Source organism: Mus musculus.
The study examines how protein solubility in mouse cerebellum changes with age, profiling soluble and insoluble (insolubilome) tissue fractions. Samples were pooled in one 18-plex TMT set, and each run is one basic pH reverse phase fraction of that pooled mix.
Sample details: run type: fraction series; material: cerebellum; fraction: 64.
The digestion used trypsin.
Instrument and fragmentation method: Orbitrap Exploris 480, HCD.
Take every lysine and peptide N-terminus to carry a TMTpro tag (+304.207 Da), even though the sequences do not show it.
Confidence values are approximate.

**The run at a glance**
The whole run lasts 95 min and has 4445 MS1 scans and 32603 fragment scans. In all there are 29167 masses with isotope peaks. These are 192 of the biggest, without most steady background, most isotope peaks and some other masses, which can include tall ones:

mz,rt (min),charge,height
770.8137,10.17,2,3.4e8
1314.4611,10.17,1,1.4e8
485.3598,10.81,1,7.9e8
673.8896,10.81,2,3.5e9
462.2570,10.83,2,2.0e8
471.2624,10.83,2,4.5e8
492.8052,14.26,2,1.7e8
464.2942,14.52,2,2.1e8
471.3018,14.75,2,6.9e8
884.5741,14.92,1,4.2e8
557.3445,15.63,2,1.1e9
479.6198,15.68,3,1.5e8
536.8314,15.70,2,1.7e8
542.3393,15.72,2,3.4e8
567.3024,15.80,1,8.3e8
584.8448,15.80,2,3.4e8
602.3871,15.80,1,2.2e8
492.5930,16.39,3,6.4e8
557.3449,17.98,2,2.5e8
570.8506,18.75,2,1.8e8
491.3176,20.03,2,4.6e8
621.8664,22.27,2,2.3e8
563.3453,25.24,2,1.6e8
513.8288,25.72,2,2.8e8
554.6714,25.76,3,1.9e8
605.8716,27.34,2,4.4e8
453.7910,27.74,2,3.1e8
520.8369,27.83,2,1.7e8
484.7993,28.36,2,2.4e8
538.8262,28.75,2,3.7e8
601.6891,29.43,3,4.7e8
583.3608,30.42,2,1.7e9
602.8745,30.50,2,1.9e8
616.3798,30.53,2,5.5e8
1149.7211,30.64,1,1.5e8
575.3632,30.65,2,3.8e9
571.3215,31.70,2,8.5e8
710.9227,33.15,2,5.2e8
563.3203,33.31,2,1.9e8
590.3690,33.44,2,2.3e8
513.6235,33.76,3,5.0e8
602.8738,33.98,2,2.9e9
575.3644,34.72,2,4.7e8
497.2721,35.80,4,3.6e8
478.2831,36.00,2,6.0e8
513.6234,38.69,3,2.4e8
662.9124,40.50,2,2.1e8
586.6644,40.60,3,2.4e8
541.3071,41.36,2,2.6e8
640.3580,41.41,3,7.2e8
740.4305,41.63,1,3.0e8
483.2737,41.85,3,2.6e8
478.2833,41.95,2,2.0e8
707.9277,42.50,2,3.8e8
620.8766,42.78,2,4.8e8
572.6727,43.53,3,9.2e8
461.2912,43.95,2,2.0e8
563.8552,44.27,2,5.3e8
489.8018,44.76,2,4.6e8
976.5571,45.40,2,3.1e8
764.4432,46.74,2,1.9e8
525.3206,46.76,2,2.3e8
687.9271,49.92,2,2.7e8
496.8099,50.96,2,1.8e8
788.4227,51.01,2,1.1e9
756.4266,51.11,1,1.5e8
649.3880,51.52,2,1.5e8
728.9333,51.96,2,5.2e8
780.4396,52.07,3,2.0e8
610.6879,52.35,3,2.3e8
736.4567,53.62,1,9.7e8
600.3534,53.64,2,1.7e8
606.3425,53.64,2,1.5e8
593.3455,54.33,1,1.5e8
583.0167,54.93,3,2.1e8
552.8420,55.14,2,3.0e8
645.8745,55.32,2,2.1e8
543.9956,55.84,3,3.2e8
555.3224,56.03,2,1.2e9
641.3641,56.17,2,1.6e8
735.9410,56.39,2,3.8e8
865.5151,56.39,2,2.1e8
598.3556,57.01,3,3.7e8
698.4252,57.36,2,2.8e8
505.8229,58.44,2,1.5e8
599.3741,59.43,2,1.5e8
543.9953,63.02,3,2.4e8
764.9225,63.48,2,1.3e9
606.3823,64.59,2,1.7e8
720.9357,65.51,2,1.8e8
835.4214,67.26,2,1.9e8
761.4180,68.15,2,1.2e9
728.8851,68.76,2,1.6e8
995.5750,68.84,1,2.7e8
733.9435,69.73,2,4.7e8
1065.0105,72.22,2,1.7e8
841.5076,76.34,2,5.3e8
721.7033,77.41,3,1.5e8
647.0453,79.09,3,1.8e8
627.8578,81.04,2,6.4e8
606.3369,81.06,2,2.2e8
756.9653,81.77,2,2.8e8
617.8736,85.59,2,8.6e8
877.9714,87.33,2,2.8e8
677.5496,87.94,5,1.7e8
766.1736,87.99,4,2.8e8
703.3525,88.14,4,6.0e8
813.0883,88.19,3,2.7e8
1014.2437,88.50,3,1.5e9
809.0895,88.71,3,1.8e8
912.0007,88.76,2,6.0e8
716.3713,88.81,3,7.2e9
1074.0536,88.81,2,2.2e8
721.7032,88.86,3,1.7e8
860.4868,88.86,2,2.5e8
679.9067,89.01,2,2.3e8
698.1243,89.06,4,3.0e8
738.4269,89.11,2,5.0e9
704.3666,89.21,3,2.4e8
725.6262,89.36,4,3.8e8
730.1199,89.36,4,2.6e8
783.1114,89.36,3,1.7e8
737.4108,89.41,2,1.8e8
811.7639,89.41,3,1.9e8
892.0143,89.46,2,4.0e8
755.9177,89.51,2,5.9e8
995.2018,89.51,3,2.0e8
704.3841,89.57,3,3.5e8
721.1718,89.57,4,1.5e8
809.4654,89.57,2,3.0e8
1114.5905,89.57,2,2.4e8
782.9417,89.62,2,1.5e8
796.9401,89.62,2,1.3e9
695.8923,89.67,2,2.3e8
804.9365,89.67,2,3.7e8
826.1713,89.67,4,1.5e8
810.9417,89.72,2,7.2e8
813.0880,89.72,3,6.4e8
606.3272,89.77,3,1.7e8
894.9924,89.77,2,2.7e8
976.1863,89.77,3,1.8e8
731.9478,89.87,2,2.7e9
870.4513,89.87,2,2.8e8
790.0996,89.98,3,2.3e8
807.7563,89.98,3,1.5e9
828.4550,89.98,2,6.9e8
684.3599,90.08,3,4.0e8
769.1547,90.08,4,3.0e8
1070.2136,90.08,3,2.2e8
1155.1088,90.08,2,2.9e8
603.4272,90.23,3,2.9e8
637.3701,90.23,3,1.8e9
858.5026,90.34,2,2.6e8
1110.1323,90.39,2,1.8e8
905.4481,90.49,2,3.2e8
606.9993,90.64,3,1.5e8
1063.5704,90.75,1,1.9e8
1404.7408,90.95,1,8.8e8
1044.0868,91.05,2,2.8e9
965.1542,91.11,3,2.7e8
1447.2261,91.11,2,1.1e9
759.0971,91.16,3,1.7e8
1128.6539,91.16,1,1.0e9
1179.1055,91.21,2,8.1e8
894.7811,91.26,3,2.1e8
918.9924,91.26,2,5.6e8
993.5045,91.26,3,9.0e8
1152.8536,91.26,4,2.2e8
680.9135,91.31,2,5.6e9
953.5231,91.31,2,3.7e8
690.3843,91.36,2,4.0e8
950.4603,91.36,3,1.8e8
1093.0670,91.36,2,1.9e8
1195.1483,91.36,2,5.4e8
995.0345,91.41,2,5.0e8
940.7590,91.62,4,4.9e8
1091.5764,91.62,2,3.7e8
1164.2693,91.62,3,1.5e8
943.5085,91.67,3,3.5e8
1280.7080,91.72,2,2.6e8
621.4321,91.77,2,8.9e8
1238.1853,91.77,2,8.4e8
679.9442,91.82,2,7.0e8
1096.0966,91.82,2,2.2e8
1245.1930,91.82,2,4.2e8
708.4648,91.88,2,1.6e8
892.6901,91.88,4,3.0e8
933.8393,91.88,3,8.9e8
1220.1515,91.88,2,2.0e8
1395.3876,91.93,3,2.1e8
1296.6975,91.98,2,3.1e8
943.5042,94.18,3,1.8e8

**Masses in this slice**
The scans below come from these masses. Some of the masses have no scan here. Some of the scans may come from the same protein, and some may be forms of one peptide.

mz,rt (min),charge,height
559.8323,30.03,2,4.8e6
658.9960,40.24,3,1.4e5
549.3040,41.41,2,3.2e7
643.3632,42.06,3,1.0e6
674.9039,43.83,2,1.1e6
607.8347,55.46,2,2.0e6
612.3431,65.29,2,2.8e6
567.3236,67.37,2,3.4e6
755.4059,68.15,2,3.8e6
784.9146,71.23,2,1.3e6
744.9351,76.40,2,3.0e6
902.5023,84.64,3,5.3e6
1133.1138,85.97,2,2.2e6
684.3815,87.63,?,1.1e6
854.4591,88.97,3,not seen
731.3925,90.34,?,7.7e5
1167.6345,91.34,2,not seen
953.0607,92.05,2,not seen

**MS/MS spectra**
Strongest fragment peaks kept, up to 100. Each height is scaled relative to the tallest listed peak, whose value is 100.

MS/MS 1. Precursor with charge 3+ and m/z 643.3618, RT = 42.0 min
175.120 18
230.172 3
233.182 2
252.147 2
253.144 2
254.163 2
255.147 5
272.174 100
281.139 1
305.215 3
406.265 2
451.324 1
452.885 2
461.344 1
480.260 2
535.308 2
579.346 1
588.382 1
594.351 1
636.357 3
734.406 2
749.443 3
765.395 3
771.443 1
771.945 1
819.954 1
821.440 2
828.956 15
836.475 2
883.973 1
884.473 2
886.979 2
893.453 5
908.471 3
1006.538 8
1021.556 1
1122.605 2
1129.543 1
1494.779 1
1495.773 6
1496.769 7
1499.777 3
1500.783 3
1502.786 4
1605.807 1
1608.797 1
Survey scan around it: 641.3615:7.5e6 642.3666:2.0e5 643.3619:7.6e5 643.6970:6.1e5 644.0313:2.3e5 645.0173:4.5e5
Peptide call: TETLSSGKEDPR
Estimated confidence: almost certain, 99%
Source protein: G protein-regulated inducer of neurite outgrowth 1 (Gprin1, Q3UNH4)
Peaks accounted for: y1 = 175.120, y2-H2O = 254.163, y2-NH3 = 255.147, y2 = 272.174, whole tag = 305.215, b1 = 406.265, b2 = 535.308, b3 = 636.357, int. GKED = 734.406, b4 = 749.443, b9++ = 771.443, b9++ isotope = 771.945, b10-H2O++ = 819.954, b10++ = 828.956, b5 = 836.475

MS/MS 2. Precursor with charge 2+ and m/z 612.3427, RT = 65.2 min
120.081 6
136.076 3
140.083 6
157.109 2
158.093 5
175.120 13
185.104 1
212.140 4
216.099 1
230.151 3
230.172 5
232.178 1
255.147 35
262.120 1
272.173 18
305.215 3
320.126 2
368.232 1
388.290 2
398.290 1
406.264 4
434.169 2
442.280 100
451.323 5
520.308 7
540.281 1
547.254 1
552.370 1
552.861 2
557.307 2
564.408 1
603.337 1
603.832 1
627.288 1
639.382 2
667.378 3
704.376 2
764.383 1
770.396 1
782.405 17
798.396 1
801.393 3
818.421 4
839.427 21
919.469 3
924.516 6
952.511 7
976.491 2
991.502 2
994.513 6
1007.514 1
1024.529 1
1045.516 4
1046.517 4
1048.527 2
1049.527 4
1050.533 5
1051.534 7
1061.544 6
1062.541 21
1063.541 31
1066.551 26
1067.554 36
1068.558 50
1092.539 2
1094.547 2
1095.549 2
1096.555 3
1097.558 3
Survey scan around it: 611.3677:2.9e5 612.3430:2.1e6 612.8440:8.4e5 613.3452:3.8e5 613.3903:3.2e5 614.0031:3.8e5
Peptide call: TNFDGLPR
Estimated confidence: almost certain, 99%
Source protein: FSD1-like protein (Fsd1l, Q8BYN5)
Peaks accounted for: immonium F = 120.081, y1-H2O = 157.109, y1-NH3 = 158.093, y1 = 175.120, y2-NH3 = 255.147, int. NF = 262.120, y2 = 272.173, whole tag = 305.215, int. FDG = 320.126, y3-NH3 = 368.232, b1 = 406.264, int. NFDG = 434.169, y4 = 442.280, b2 = 520.308, y5-NH3 = 540.281, y5 = 557.307, p-H2O++ = 603.337, p-NH3++ = 603.832, a3 = 639.382, b3 = 667.378, y6 = 704.376, b4 = 782.405, y7-NH3 = 801.393, y7 = 818.421, b5 = 839.427, a6 = 924.516, b6 = 952.511

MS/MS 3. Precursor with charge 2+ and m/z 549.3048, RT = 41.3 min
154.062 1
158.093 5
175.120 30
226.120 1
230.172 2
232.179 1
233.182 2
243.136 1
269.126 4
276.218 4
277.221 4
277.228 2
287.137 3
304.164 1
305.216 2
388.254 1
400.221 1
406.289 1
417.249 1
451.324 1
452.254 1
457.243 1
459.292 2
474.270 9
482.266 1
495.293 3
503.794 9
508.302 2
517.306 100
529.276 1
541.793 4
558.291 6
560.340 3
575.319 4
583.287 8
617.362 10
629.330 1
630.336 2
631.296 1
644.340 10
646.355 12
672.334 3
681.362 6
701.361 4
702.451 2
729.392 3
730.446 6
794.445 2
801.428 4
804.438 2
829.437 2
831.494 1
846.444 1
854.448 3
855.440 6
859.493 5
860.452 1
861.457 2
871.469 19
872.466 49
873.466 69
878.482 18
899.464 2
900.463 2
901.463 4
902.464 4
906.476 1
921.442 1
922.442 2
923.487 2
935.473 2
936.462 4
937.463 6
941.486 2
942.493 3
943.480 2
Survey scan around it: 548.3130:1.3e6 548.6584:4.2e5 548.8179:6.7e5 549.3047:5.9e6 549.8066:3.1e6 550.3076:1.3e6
Peptide call: M(+15.99)ATGLER
Estimated confidence: almost certain, 99%
Source protein: Heterogeneous nuclear ribonucleoprotein M (Hnrnpm, Q9D0E1)
Peaks accounted for: y1-NH3 = 158.093, y1 = 175.120, y2-NH3 = 287.137, y2 = 304.164, whole tag = 305.216, y3-NH3 = 400.221, y3 = 417.249, b1 = 452.254, y4-NH3 = 457.243, b2-CH4SO = 459.292, y4 = 474.270, a2 = 495.293, p-CH4SO++ = 517.306, y5-NH3 = 558.291, b3-CH4SO = 560.340, y5 = 575.319, b4-CH4SO = 617.362, y6-NH3 = 629.330, y6 = 646.355, b4 = 681.362, b5-CH4SO = 730.446, b5 = 794.445, b6-CH4SO = 859.493, b6 = 923.487

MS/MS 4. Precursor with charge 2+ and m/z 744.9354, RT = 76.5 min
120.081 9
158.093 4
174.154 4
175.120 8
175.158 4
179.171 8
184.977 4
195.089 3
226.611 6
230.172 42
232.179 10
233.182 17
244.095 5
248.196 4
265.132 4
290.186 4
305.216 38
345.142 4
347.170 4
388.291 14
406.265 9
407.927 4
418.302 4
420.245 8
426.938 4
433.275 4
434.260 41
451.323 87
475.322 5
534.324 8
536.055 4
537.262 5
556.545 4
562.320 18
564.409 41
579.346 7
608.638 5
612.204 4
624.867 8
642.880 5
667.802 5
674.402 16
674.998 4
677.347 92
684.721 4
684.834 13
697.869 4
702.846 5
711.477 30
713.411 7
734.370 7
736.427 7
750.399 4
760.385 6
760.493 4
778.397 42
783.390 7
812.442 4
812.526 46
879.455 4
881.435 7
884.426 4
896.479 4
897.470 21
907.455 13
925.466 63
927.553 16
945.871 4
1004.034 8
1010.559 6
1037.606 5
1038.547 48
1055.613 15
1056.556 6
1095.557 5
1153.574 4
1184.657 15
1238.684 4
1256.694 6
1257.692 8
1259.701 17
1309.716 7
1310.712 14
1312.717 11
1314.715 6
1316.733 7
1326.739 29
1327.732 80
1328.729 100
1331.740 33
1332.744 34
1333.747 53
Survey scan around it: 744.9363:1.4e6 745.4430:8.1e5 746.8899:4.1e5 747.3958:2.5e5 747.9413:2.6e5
Peptide call: EQDTFLK
Estimated confidence: almost certain, 99%
Source protein: Serine/threonine-protein kinase LMTK2 (Lmtk2, Q3TYD6)
Peaks accounted for: immonium F = 120.081, int. QD = 244.095, whole tag = 305.216, int. QDT = 345.142, a1 = 406.265, b1 = 434.260, y1 = 451.323, a2 = 534.324, b2 = 562.320, y2 = 564.409, b3 = 677.347, y3 = 711.477, p-NH3++ = 736.427, a4 = 750.399, b4-H2O = 760.385, b4 = 778.397, y4 = 812.526, a5 = 897.470, b5-H2O = 907.455, b5 = 925.466, y5 = 927.553, a6 = 1010.559, y6-H2O = 1037.606, b6 = 1038.547, y6 = 1055.613

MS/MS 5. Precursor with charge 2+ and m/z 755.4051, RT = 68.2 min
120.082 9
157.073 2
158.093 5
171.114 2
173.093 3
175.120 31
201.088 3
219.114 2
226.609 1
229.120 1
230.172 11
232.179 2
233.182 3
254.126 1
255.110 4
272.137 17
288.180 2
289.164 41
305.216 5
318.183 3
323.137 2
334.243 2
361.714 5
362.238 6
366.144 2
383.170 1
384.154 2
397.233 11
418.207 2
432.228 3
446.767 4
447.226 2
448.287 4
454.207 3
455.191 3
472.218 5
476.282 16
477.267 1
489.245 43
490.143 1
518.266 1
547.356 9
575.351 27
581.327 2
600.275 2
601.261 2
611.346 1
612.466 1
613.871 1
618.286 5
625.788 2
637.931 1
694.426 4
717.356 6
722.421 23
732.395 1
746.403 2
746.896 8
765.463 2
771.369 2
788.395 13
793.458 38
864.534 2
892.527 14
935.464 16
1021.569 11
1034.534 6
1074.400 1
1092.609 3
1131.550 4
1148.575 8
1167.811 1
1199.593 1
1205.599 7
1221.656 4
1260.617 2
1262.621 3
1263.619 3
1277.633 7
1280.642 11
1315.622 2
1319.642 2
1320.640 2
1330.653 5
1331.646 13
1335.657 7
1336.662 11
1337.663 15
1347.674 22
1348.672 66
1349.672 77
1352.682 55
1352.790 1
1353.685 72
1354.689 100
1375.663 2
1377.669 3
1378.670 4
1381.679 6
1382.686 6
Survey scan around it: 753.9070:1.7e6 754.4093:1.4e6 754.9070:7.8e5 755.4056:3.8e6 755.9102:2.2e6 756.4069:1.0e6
Peptide call: GNVFAVEAENR
Estimated confidence: almost certain, 99%
Source protein: 3'-5' RNA helicase YTHDC2 (Ythdc2, B2RR83)
Peaks accounted for: immonium F = 120.082, y1-NH3 = 158.093, y1 = 175.120, y2-NH3 = 272.137, y2 = 289.164, whole tag = 305.216, int. VFA = 318.183, a1 = 334.243, b1 = 362.238, y3 = 418.207, int. NVFA = 432.228, int. FAVE = 447.226, a2 = 448.287, y4-NH3 = 472.218, b2 = 476.282, y4 = 489.245, a3 = 547.356, b3 = 575.351, y5-H2O = 600.275, y5-NH3 = 601.261, y5 = 618.286, a4 = 694.426, y6 = 717.356, b4 = 722.421, p-H2O++ = 746.403, p-NH3++ = 746.896, a5 = 765.463, y7-NH3 = 771.369, y7 = 788.395, b5 = 793.458, a6 = 864.534, b6 = 892.527, y8 = 935.464, b7 = 1021.569, y9 = 1034.534, b8 = 1092.609, y10-NH3 = 1131.550, y10 = 1148.575, b9 = 1221.656

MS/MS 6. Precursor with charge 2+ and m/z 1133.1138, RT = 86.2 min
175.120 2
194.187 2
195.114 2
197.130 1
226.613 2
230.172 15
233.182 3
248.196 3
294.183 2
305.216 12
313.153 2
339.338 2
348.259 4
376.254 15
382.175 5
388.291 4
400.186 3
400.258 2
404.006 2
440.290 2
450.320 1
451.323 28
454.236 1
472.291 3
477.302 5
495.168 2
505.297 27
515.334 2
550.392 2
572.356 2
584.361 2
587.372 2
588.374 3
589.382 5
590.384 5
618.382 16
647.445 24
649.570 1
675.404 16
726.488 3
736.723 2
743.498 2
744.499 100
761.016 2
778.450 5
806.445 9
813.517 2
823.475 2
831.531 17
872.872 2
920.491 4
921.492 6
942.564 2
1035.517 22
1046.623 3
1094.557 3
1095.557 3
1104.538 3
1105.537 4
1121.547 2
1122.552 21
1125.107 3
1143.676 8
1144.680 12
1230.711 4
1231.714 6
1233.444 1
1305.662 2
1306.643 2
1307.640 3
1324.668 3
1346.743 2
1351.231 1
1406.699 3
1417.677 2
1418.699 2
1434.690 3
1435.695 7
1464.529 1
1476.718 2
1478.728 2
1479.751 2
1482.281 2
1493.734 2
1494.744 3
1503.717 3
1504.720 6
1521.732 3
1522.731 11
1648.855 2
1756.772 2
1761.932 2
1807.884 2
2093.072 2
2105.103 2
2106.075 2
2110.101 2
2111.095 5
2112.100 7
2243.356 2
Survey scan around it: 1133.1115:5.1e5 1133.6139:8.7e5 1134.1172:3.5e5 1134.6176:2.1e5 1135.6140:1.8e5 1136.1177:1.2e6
Peptide call: AELGMNDSPSQSPPVK
Estimated confidence: almost certain, 99%
Source protein: Acetyl-coenzyme A synthetase, cytoplasmic (Acss2, Q9QXG4)
Peaks accounted for: int. PP = 195.114, int. PV = 197.130, int. PPV = 294.183, whole tag = 305.216, int. PSQ = 313.153, a1 = 348.259, b1 = 376.254, int. SPSQ = 400.186, y1 = 451.323, a2 = 477.302, b2 = 505.297, y2 = 550.392, a3 = 590.384, b3 = 618.382, y3 = 647.445, b4 = 675.404, y4-H2O = 726.488, y4 = 744.499, a5 = 778.450, b5 = 806.445, y5-H2O = 813.517, y5 = 831.531, b6 = 920.491, y6-NH3 = 942.564, b7 = 1035.517, y7 = 1046.623, a8 = 1094.557, a8 isotope = 1095.557, b8-H2O = 1104.538, b8-H2O isotope = 1105.537, b8 = 1122.552, y8 = 1143.676, y9 = 1230.711, y9 isotope = 1231.714, b10 = 1306.643, b10 isotope = 1307.640, a11 = 1406.699, b11-NH3 = 1417.677, b11 = 1434.690, a12 = 1493.734, b12-H2O = 1503.717, b12 = 1521.732

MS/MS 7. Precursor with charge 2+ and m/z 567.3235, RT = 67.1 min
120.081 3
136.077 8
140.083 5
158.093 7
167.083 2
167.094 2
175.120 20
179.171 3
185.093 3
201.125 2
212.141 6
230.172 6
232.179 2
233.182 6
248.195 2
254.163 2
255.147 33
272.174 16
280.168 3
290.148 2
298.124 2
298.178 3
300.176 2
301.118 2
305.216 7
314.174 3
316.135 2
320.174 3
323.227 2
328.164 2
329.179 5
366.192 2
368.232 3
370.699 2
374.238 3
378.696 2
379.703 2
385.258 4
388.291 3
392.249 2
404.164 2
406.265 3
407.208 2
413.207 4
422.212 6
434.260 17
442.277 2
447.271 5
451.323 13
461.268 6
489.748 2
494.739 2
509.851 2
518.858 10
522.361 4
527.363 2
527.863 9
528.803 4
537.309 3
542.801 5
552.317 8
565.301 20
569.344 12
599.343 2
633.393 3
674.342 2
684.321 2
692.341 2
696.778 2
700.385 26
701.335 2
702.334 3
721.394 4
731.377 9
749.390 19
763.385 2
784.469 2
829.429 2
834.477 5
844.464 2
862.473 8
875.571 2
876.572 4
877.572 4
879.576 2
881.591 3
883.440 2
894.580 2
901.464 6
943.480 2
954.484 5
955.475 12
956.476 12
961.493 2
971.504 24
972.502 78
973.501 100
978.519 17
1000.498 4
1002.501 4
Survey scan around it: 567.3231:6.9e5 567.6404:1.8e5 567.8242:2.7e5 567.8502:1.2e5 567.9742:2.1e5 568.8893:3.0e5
Peptide call: EMPSLPR
Estimated confidence: almost certain, 98%
Source protein: Phospholipase D1 (Pld1, Q9Z280)
Peaks accounted for: y1-NH3 = 158.093, y1 = 175.120, y2-H2O = 254.163, y2-NH3 = 255.147, y2 = 272.174, int. PSL-H2O = 280.168, int. MPS-H2O = 298.124, int. PSL = 298.178, whole tag = 305.216, int. MPS = 316.135, y3-NH3 = 368.232, y3 = 385.258, a1 = 406.265, b1 = 434.260, a2 = 537.309, y5-NH3 = 552.317, b2 = 565.301, y5 = 569.344, y6 = 700.385, a4 = 721.394, b4-H2O = 731.377, b4 = 749.390, a5 = 834.477, b5-H2O = 844.464, b5 = 862.473

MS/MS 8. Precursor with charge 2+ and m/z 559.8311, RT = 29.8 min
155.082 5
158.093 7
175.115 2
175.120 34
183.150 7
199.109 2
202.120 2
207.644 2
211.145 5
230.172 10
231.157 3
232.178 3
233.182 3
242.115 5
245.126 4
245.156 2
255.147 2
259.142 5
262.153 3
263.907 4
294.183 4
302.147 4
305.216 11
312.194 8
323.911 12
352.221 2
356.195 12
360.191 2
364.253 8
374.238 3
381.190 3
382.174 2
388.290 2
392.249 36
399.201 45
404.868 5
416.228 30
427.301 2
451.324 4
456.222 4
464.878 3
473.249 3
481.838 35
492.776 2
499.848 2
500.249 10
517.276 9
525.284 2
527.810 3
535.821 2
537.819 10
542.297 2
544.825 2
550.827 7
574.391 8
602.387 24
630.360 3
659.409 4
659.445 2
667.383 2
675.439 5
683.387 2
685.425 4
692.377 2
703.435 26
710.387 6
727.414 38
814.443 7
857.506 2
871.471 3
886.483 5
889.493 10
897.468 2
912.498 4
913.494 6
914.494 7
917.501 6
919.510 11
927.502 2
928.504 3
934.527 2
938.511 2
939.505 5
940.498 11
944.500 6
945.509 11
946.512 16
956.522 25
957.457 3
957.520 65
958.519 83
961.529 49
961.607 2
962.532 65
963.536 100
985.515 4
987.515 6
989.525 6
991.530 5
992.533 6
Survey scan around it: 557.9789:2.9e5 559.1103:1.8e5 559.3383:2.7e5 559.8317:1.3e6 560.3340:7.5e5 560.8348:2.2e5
Peptide call: SPITPGSR
Estimated confidence: almost certain, 99%
Source protein: Voltage-gated potassium channel KCNC3 (Kcnc3, Q63959)
Peaks accounted for: y1-NH3 = 158.093, y1 = 175.120, int. PGS = 242.115, y2-NH3 = 245.126, y5++ = 259.142, y2 = 262.153, int. PIT-H2O = 294.183, y3-NH3 = 302.147, whole tag = 305.216, int. PIT = 312.194, a1 = 364.253, b1 = 392.249, y4-NH3 = 399.201, y4 = 416.228, y5-NH3 = 500.249, y5 = 517.276, p-H2O++ = 550.827, a3 = 574.391, b3 = 602.387, y6 = 630.360, a4 = 675.439, b4-H2O = 685.425, b4 = 703.435, y7-NH3 = 710.387, y7 = 727.414, b6 = 857.506

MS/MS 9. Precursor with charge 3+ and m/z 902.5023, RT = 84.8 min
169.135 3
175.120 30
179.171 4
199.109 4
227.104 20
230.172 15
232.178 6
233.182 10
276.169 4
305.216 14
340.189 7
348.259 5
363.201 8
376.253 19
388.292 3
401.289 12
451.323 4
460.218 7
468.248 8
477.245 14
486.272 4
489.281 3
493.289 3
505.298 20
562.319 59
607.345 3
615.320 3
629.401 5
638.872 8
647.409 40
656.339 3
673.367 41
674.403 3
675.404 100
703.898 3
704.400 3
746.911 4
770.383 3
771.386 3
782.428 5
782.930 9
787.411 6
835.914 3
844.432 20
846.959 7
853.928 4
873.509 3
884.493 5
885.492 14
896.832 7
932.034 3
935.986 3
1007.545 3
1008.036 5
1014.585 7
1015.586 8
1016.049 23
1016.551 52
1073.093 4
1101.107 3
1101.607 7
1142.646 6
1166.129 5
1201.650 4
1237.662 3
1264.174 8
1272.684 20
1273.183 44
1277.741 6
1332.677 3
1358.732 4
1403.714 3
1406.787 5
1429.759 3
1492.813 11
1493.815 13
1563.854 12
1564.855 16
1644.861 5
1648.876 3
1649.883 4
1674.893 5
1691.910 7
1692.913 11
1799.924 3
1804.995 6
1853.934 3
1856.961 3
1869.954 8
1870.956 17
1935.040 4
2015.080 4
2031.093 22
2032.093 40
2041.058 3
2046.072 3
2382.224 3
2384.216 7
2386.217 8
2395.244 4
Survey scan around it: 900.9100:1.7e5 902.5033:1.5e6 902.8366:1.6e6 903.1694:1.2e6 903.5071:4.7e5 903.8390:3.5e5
Peptide call: AEGIPELQASEKGNPVNSTR
Estimated confidence: almost certain, 99%
Source protein: G protein-regulated inducer of neurite outgrowth 1 (Gprin1, Q3UNH4)
Peaks accounted for: y1 = 175.120, int. PE-CO = 199.109, int. PE = 227.104, y2 = 276.169, whole tag = 305.216, int. IPE = 340.189, a1 = 348.259, y3 = 363.201, b1 = 376.253, y4-NH3 = 460.218, int. PELQ = 468.248, y4 = 477.245, b2 = 505.298, b3 = 562.319, y9++ = 638.872, a4 = 647.409, y6-NH3 = 656.339, y6 = 673.367, b4 = 675.404, y11++ = 746.911, y7-NH3 = 770.383, y12++ = 782.428, y12++ isotope = 782.930, y7 = 787.411, y8 = 844.432, p-NH3+++ = 896.832, y16-NH3++ = 1007.545, b7 = 1014.585, b7 isotope = 1015.586, y16++ = 1016.049, y16++ isotope = 1016.551, y18++ = 1101.107, y18++ isotope = 1101.607, b8 = 1142.646, b11 = 1429.759, y11 = 1492.813, y11 isotope = 1493.815, y12 = 1563.854, y12 isotope = 1564.855, y13-NH3 = 1674.893, y13 = 1691.910, y13 isotope = 1692.913, y14 = 1804.995, y16 = 2031.093, y16 isotope = 2032.093

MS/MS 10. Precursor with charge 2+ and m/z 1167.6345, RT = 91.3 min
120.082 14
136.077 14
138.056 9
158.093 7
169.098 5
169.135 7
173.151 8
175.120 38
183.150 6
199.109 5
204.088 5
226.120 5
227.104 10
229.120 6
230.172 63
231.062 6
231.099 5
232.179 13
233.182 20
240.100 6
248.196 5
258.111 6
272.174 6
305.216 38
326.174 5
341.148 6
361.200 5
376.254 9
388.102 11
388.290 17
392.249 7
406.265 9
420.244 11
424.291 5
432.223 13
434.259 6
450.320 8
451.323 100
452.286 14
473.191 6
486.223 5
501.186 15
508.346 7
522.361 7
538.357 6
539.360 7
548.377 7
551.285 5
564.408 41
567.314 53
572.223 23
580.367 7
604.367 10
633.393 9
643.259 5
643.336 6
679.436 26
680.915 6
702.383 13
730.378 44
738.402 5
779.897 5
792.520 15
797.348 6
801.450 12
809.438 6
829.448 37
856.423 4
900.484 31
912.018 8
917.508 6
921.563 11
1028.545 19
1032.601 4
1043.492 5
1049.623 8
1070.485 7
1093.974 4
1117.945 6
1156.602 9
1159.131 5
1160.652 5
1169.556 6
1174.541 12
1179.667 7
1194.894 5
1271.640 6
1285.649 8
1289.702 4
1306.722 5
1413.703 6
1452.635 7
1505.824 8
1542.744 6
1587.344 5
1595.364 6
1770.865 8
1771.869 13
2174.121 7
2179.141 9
Peptide call: FDYVAQQEQELDIK
Estimated confidence: almost certain, 99%
Source protein: SH2/SH3 adapter protein Nck1 (Nck1, Q99M51)
Peaks accounted for: immonium F = 120.082, immonium Y = 136.077, int. LD = 229.120, int. QE-H2O = 240.100, int. QE = 258.111, whole tag = 305.216, a1 = 424.291, y1 = 451.323, b1 = 452.286, int. QELD = 486.223, y2 = 564.408, b2 = 567.314, y3 = 679.436, a3 = 702.383, b3 = 730.378, y4 = 792.520, a4 = 801.450, b4 = 829.448, b5 = 900.484, y5 = 921.563, b6 = 1028.545, y6-NH3 = 1032.601, y6 = 1049.623, b7 = 1156.602, p-NH3++ = 1159.131, y7-H2O = 1160.652, b8 = 1285.649, y8-NH3 = 1289.702, y8 = 1306.722, b9 = 1413.703, y10 = 1505.824, b10 = 1542.744, b12 = 1770.865, b12 isotope = 1771.869

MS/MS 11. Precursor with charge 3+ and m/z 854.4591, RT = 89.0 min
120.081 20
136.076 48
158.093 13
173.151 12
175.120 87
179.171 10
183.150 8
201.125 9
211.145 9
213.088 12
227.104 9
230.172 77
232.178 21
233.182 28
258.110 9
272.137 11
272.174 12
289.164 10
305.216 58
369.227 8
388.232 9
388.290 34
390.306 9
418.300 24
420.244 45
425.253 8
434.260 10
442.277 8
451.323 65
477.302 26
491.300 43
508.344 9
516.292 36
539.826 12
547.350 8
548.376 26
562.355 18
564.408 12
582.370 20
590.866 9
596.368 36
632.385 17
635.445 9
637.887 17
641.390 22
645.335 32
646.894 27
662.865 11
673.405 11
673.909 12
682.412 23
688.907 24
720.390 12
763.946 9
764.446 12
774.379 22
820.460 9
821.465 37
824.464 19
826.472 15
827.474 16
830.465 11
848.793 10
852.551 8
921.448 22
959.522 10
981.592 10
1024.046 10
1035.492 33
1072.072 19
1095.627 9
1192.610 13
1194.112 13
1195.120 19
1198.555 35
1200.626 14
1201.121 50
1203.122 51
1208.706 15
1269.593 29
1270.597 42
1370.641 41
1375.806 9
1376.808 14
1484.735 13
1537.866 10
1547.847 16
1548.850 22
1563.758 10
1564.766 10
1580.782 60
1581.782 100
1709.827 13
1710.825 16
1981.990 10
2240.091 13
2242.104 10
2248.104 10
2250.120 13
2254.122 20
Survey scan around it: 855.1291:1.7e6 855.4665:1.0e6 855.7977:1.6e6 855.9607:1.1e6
Peptide call: DKEPLTAYNFEEQVNR
Estimated confidence: almost certain, 99%
Source protein: Multiple inositol polyphosphate phosphatase 1 (Minpp1, Q9Z2L6)
Peaks accounted for: immonium F = 120.081, immonium Y = 136.076, y1-NH3 = 158.093, y1 = 175.120, y2-NH3 = 272.137, y2 = 289.164, whole tag = 305.216, y3 = 388.232, b1 = 420.244, b3++ = 491.300, y4 = 516.292, b4++ = 539.826, b5++ = 596.368, b6-H2O++ = 637.887, y5 = 645.335, b6++ = 646.894, b7-H2O++ = 673.405, b7-H2O++ isotope = 673.909, b7++ = 682.412, b8++ = 763.946, b8++ isotope = 764.446, y6 = 774.379, b2 = 852.551, y7 = 921.448, b3 = 981.592, y8 = 1035.492, y9 = 1198.555, y10 = 1269.593, y10 isotope = 1270.597, y11 = 1370.641, y13-NH3 = 1563.758, y13-NH3 isotope = 1564.766, y13 = 1580.782, y13 isotope = 1581.782, y14 = 1709.827, y14 isotope = 1710.825

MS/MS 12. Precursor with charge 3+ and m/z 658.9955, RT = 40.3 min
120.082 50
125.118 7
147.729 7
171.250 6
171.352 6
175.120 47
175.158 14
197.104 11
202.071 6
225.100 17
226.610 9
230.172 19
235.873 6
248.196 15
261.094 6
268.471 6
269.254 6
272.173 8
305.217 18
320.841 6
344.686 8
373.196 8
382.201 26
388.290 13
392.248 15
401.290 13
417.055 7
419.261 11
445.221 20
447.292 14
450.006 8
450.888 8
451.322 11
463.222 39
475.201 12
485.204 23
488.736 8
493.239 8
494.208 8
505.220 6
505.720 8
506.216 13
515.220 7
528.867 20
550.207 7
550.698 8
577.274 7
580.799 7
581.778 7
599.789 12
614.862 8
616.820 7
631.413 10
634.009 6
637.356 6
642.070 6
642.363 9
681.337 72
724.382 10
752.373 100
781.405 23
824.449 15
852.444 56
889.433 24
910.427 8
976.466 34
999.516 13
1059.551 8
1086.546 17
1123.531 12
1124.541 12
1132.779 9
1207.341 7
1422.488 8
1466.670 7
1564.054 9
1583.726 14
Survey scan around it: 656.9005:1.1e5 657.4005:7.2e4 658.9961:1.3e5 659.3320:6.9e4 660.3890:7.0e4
Peptide call: STGSSGAFSHAGSQFSR
Estimated confidence: almost certain, 99%
Source protein: Myelin regulatory factor (Myrf, Q3UR85)
Peaks accounted for: immonium F = 120.082, y1 = 175.120, int. SH-CO = 197.104, int. SH = 225.100, whole tag = 305.217, b1 = 392.248, y8++ = 445.221, y9++ = 488.736, b4 = 637.356, y6 = 681.337, b5 = 724.382, y7 = 752.373, b6 = 781.405, a7 = 824.449, b7 = 852.444, y8 = 889.433, y9 = 976.466, b8 = 999.516, b9 = 1086.546, y10 = 1123.531, y10 isotope = 1124.541, y16 = 1583.726

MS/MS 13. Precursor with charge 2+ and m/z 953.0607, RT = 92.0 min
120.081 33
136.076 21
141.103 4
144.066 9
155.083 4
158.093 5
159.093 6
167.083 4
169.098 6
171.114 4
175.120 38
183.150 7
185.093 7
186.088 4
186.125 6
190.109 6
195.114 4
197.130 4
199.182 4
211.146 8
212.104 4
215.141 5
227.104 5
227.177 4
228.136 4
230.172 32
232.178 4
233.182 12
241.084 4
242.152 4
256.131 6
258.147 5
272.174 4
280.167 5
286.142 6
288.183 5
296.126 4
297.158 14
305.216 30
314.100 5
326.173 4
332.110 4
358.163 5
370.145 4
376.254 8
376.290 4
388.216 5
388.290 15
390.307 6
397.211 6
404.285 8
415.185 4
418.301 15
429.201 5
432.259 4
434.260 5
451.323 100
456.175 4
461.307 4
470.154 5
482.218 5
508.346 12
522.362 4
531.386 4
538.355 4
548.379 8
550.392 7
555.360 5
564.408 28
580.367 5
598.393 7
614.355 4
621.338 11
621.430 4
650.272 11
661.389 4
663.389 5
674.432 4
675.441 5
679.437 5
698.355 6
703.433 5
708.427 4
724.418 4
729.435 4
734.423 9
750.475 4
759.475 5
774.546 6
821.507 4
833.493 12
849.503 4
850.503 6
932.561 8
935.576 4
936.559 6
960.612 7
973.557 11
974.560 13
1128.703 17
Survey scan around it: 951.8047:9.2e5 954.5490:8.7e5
Peptide call: AMNIVVPFMFK
Estimated confidence: almost certain, 99%
Source protein: Iron-sulfur clusters transporter ABCB7, mitochondrial (Abcb7, Q61102)
Peaks accounted for: immonium F = 120.081, whole tag = 305.216, b1 = 376.254, y1 = 451.323, y2 = 598.393, b3 = 621.338, y3 = 729.435, b4 = 734.423, b5 = 833.493, b6 = 932.561, y5 = 973.557, y5 isotope = 974.560

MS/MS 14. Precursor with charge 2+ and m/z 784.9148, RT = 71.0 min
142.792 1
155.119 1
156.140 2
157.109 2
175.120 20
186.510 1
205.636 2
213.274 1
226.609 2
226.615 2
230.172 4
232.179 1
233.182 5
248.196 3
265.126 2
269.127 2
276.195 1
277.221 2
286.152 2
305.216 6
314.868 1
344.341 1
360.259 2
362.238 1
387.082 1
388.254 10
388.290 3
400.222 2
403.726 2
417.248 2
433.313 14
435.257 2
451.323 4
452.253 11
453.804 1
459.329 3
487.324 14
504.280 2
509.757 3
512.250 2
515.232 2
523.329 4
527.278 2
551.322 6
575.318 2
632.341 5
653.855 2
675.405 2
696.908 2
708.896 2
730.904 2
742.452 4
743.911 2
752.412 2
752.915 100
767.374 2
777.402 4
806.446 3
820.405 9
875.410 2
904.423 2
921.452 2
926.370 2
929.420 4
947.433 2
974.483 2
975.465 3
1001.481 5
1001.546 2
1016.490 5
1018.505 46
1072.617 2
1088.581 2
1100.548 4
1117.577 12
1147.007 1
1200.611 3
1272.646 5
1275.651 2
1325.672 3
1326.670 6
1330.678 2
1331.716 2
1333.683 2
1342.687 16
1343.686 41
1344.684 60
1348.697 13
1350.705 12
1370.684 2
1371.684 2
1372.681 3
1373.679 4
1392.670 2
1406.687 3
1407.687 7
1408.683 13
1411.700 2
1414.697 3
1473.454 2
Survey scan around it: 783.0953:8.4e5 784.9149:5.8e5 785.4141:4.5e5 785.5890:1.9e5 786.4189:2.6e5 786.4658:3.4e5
Peptide call: M(+15.99)VPTGMGASLER
Estimated confidence: almost certain, 99%
Source protein: Heterogeneous nuclear ribonucleoprotein M (Hnrnpm, Q9D0E1)
Peaks accounted for: y1-H2O = 157.109, y1 = 175.120, y2-H2O = 286.152, whole tag = 305.216, y3-NH3 = 400.222, y3 = 417.248, b1 = 452.253, b2-CH4SO = 487.324, y4 = 504.280, y10++ = 509.757, int. PTGMGA = 515.232, a2 = 523.329, b2 = 551.322, y5 = 575.318, y6 = 632.341, b5-CH4SO = 742.452, p-CH4SO++ = 752.915, b5 = 806.446, y8 = 820.405, y9-NH3 = 904.423, y9 = 921.452, y10-NH3 = 1001.481, b8-CH4SO = 1001.546, y10 = 1018.505, b9-CH4SO = 1088.581, y11-NH3 = 1100.548, y11 = 1117.577

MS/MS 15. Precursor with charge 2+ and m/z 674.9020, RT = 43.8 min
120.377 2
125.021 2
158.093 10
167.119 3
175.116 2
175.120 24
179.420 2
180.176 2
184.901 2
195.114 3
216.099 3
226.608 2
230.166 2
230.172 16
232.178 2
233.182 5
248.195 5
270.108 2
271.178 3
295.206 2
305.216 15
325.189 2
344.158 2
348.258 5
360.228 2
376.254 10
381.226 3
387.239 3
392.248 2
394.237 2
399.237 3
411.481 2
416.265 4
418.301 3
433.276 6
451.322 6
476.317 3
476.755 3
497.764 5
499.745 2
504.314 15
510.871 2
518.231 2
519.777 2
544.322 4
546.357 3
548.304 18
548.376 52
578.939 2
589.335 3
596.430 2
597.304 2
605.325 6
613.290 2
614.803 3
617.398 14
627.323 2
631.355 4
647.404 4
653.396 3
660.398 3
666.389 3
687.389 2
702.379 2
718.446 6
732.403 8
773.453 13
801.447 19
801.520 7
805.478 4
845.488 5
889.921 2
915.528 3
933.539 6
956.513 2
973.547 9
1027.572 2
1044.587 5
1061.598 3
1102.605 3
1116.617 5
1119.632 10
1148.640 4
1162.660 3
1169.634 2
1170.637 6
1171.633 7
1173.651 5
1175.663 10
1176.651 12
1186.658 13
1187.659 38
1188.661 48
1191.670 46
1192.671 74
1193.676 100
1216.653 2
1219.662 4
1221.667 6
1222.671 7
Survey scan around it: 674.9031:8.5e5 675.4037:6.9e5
Peptide call: AQITSQQLR
Estimated confidence: almost certain, 99%
Source protein: DNA polymerase kappa (Polk, Q9QUG2)
Peaks accounted for: y1-NH3 = 158.093, y1 = 175.120, y2-NH3 = 271.178, whole tag = 305.216, a1 = 348.258, b1 = 376.254, y3-NH3 = 399.237, y3 = 416.265, a2 = 476.317, b2 = 504.314, y4 = 544.322, b3 = 617.398, y5 = 631.355, p-NH3++ = 666.389, b4 = 718.446, y6 = 732.403, b5 = 805.478, y7 = 845.488, b6-H2O = 915.528, b6 = 933.539, y8-NH3 = 956.513, y8 = 973.547, b7 = 1061.598

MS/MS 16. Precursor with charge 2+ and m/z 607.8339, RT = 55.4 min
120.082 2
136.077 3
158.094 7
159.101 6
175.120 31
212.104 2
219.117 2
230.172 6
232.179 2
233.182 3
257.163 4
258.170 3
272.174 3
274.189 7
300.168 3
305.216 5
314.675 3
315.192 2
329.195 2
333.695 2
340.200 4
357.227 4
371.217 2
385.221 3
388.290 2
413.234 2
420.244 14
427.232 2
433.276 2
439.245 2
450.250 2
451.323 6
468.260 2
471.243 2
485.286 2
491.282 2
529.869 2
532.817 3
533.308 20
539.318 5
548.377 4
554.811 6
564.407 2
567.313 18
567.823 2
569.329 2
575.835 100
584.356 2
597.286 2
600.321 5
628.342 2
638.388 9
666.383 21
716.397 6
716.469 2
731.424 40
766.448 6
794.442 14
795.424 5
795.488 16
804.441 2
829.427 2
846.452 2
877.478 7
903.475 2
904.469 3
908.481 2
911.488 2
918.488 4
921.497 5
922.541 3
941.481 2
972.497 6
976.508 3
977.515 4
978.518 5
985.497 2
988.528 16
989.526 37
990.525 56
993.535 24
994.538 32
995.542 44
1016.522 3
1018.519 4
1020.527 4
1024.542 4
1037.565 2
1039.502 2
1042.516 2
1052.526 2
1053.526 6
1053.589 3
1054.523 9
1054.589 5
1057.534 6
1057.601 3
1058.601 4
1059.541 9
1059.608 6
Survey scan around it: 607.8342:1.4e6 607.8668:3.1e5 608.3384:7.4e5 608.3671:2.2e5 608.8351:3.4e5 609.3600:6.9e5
Peptide call: DFVQM(+15.99)VR
Estimated confidence: almost certain, 99%
Source protein: Ubiquitin-associated and SH3 domain-containing protein B (Ubash3b, Q8BGG7)
Peaks accounted for: immonium F = 120.082, y1-NH3 = 158.094, y1 = 175.120, y2-NH3 = 257.163, y2 = 274.189, whole tag = 305.216, y3-CH4SO = 357.227, b1 = 420.244, y4-CH4SO = 485.286, a2 = 539.318, b2 = 567.313, p-CH4SO++ = 575.835, y5-CH4SO = 584.356, a3 = 638.388, b3 = 666.383, y6-CH4SO = 731.424, a4 = 766.448, b4 = 794.442, y6 = 795.424, b5-CH4SO = 877.478, b5 = 941.481

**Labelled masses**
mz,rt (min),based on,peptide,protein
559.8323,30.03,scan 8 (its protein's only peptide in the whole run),SPITPGSR,Kcnc3 (rests on one peptide)
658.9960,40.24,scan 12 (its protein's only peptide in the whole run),STGSSGAFSHAGSQFSR,Myrf (rests on one peptide)
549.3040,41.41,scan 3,M(+15.99)ATGLER,Hnrnpm
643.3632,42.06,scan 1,TETLSSGKEDPR,Gprin1
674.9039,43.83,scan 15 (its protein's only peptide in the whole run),AQITSQQLR,Polk (rests on one peptide)
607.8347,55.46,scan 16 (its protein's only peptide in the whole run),DFVQM(+15.99)VR,Ubash3b (rests on one peptide)
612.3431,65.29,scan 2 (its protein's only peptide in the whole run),TNFDGLPR,Fsd1l (rests on one peptide)
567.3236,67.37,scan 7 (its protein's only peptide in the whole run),EMPSLPR,Pld1 (rests on one peptide)
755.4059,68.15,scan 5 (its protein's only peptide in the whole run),GNVFAVEAENR,Ythdc2 (rests on one peptide)
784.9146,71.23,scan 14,M(+15.99)VPTGMGASLER,Hnrnpm
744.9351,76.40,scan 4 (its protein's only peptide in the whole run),EQDTFLK,Lmtk2 (rests on one peptide)
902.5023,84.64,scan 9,AEGIPELQASEKGNPVNSTR,Gprin1
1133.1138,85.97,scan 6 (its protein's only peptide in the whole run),AELGMNDSPSQSPPVK,Acss2 (rests on one peptide)
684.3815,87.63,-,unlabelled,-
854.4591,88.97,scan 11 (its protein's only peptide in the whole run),DKEPLTAYNFEEQVNR,Minpp1 (rests on one peptide)
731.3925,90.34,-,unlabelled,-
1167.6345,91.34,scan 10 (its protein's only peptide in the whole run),FDYVAQQEQELDIK,Nck1 (rests on one peptide)
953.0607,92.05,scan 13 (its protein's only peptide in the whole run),AMNIVVPFMFK,Abcb7 (rests on one peptide)

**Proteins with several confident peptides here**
- Scans 1 and 9: 2 peptides of G protein-regulated inducer of neurite outgrowth 1 (Gprin1, Q3UNH4). These scans cover residues 389-400 and 531-550 of its 932 residues.
- Scans 3 and 14: 2 peptides of Heterogeneous nuclear ribonucleoprotein M (Hnrnpm, Q9D0E1). These scans cover residues 531-542 and 550-556 of its 729 residues.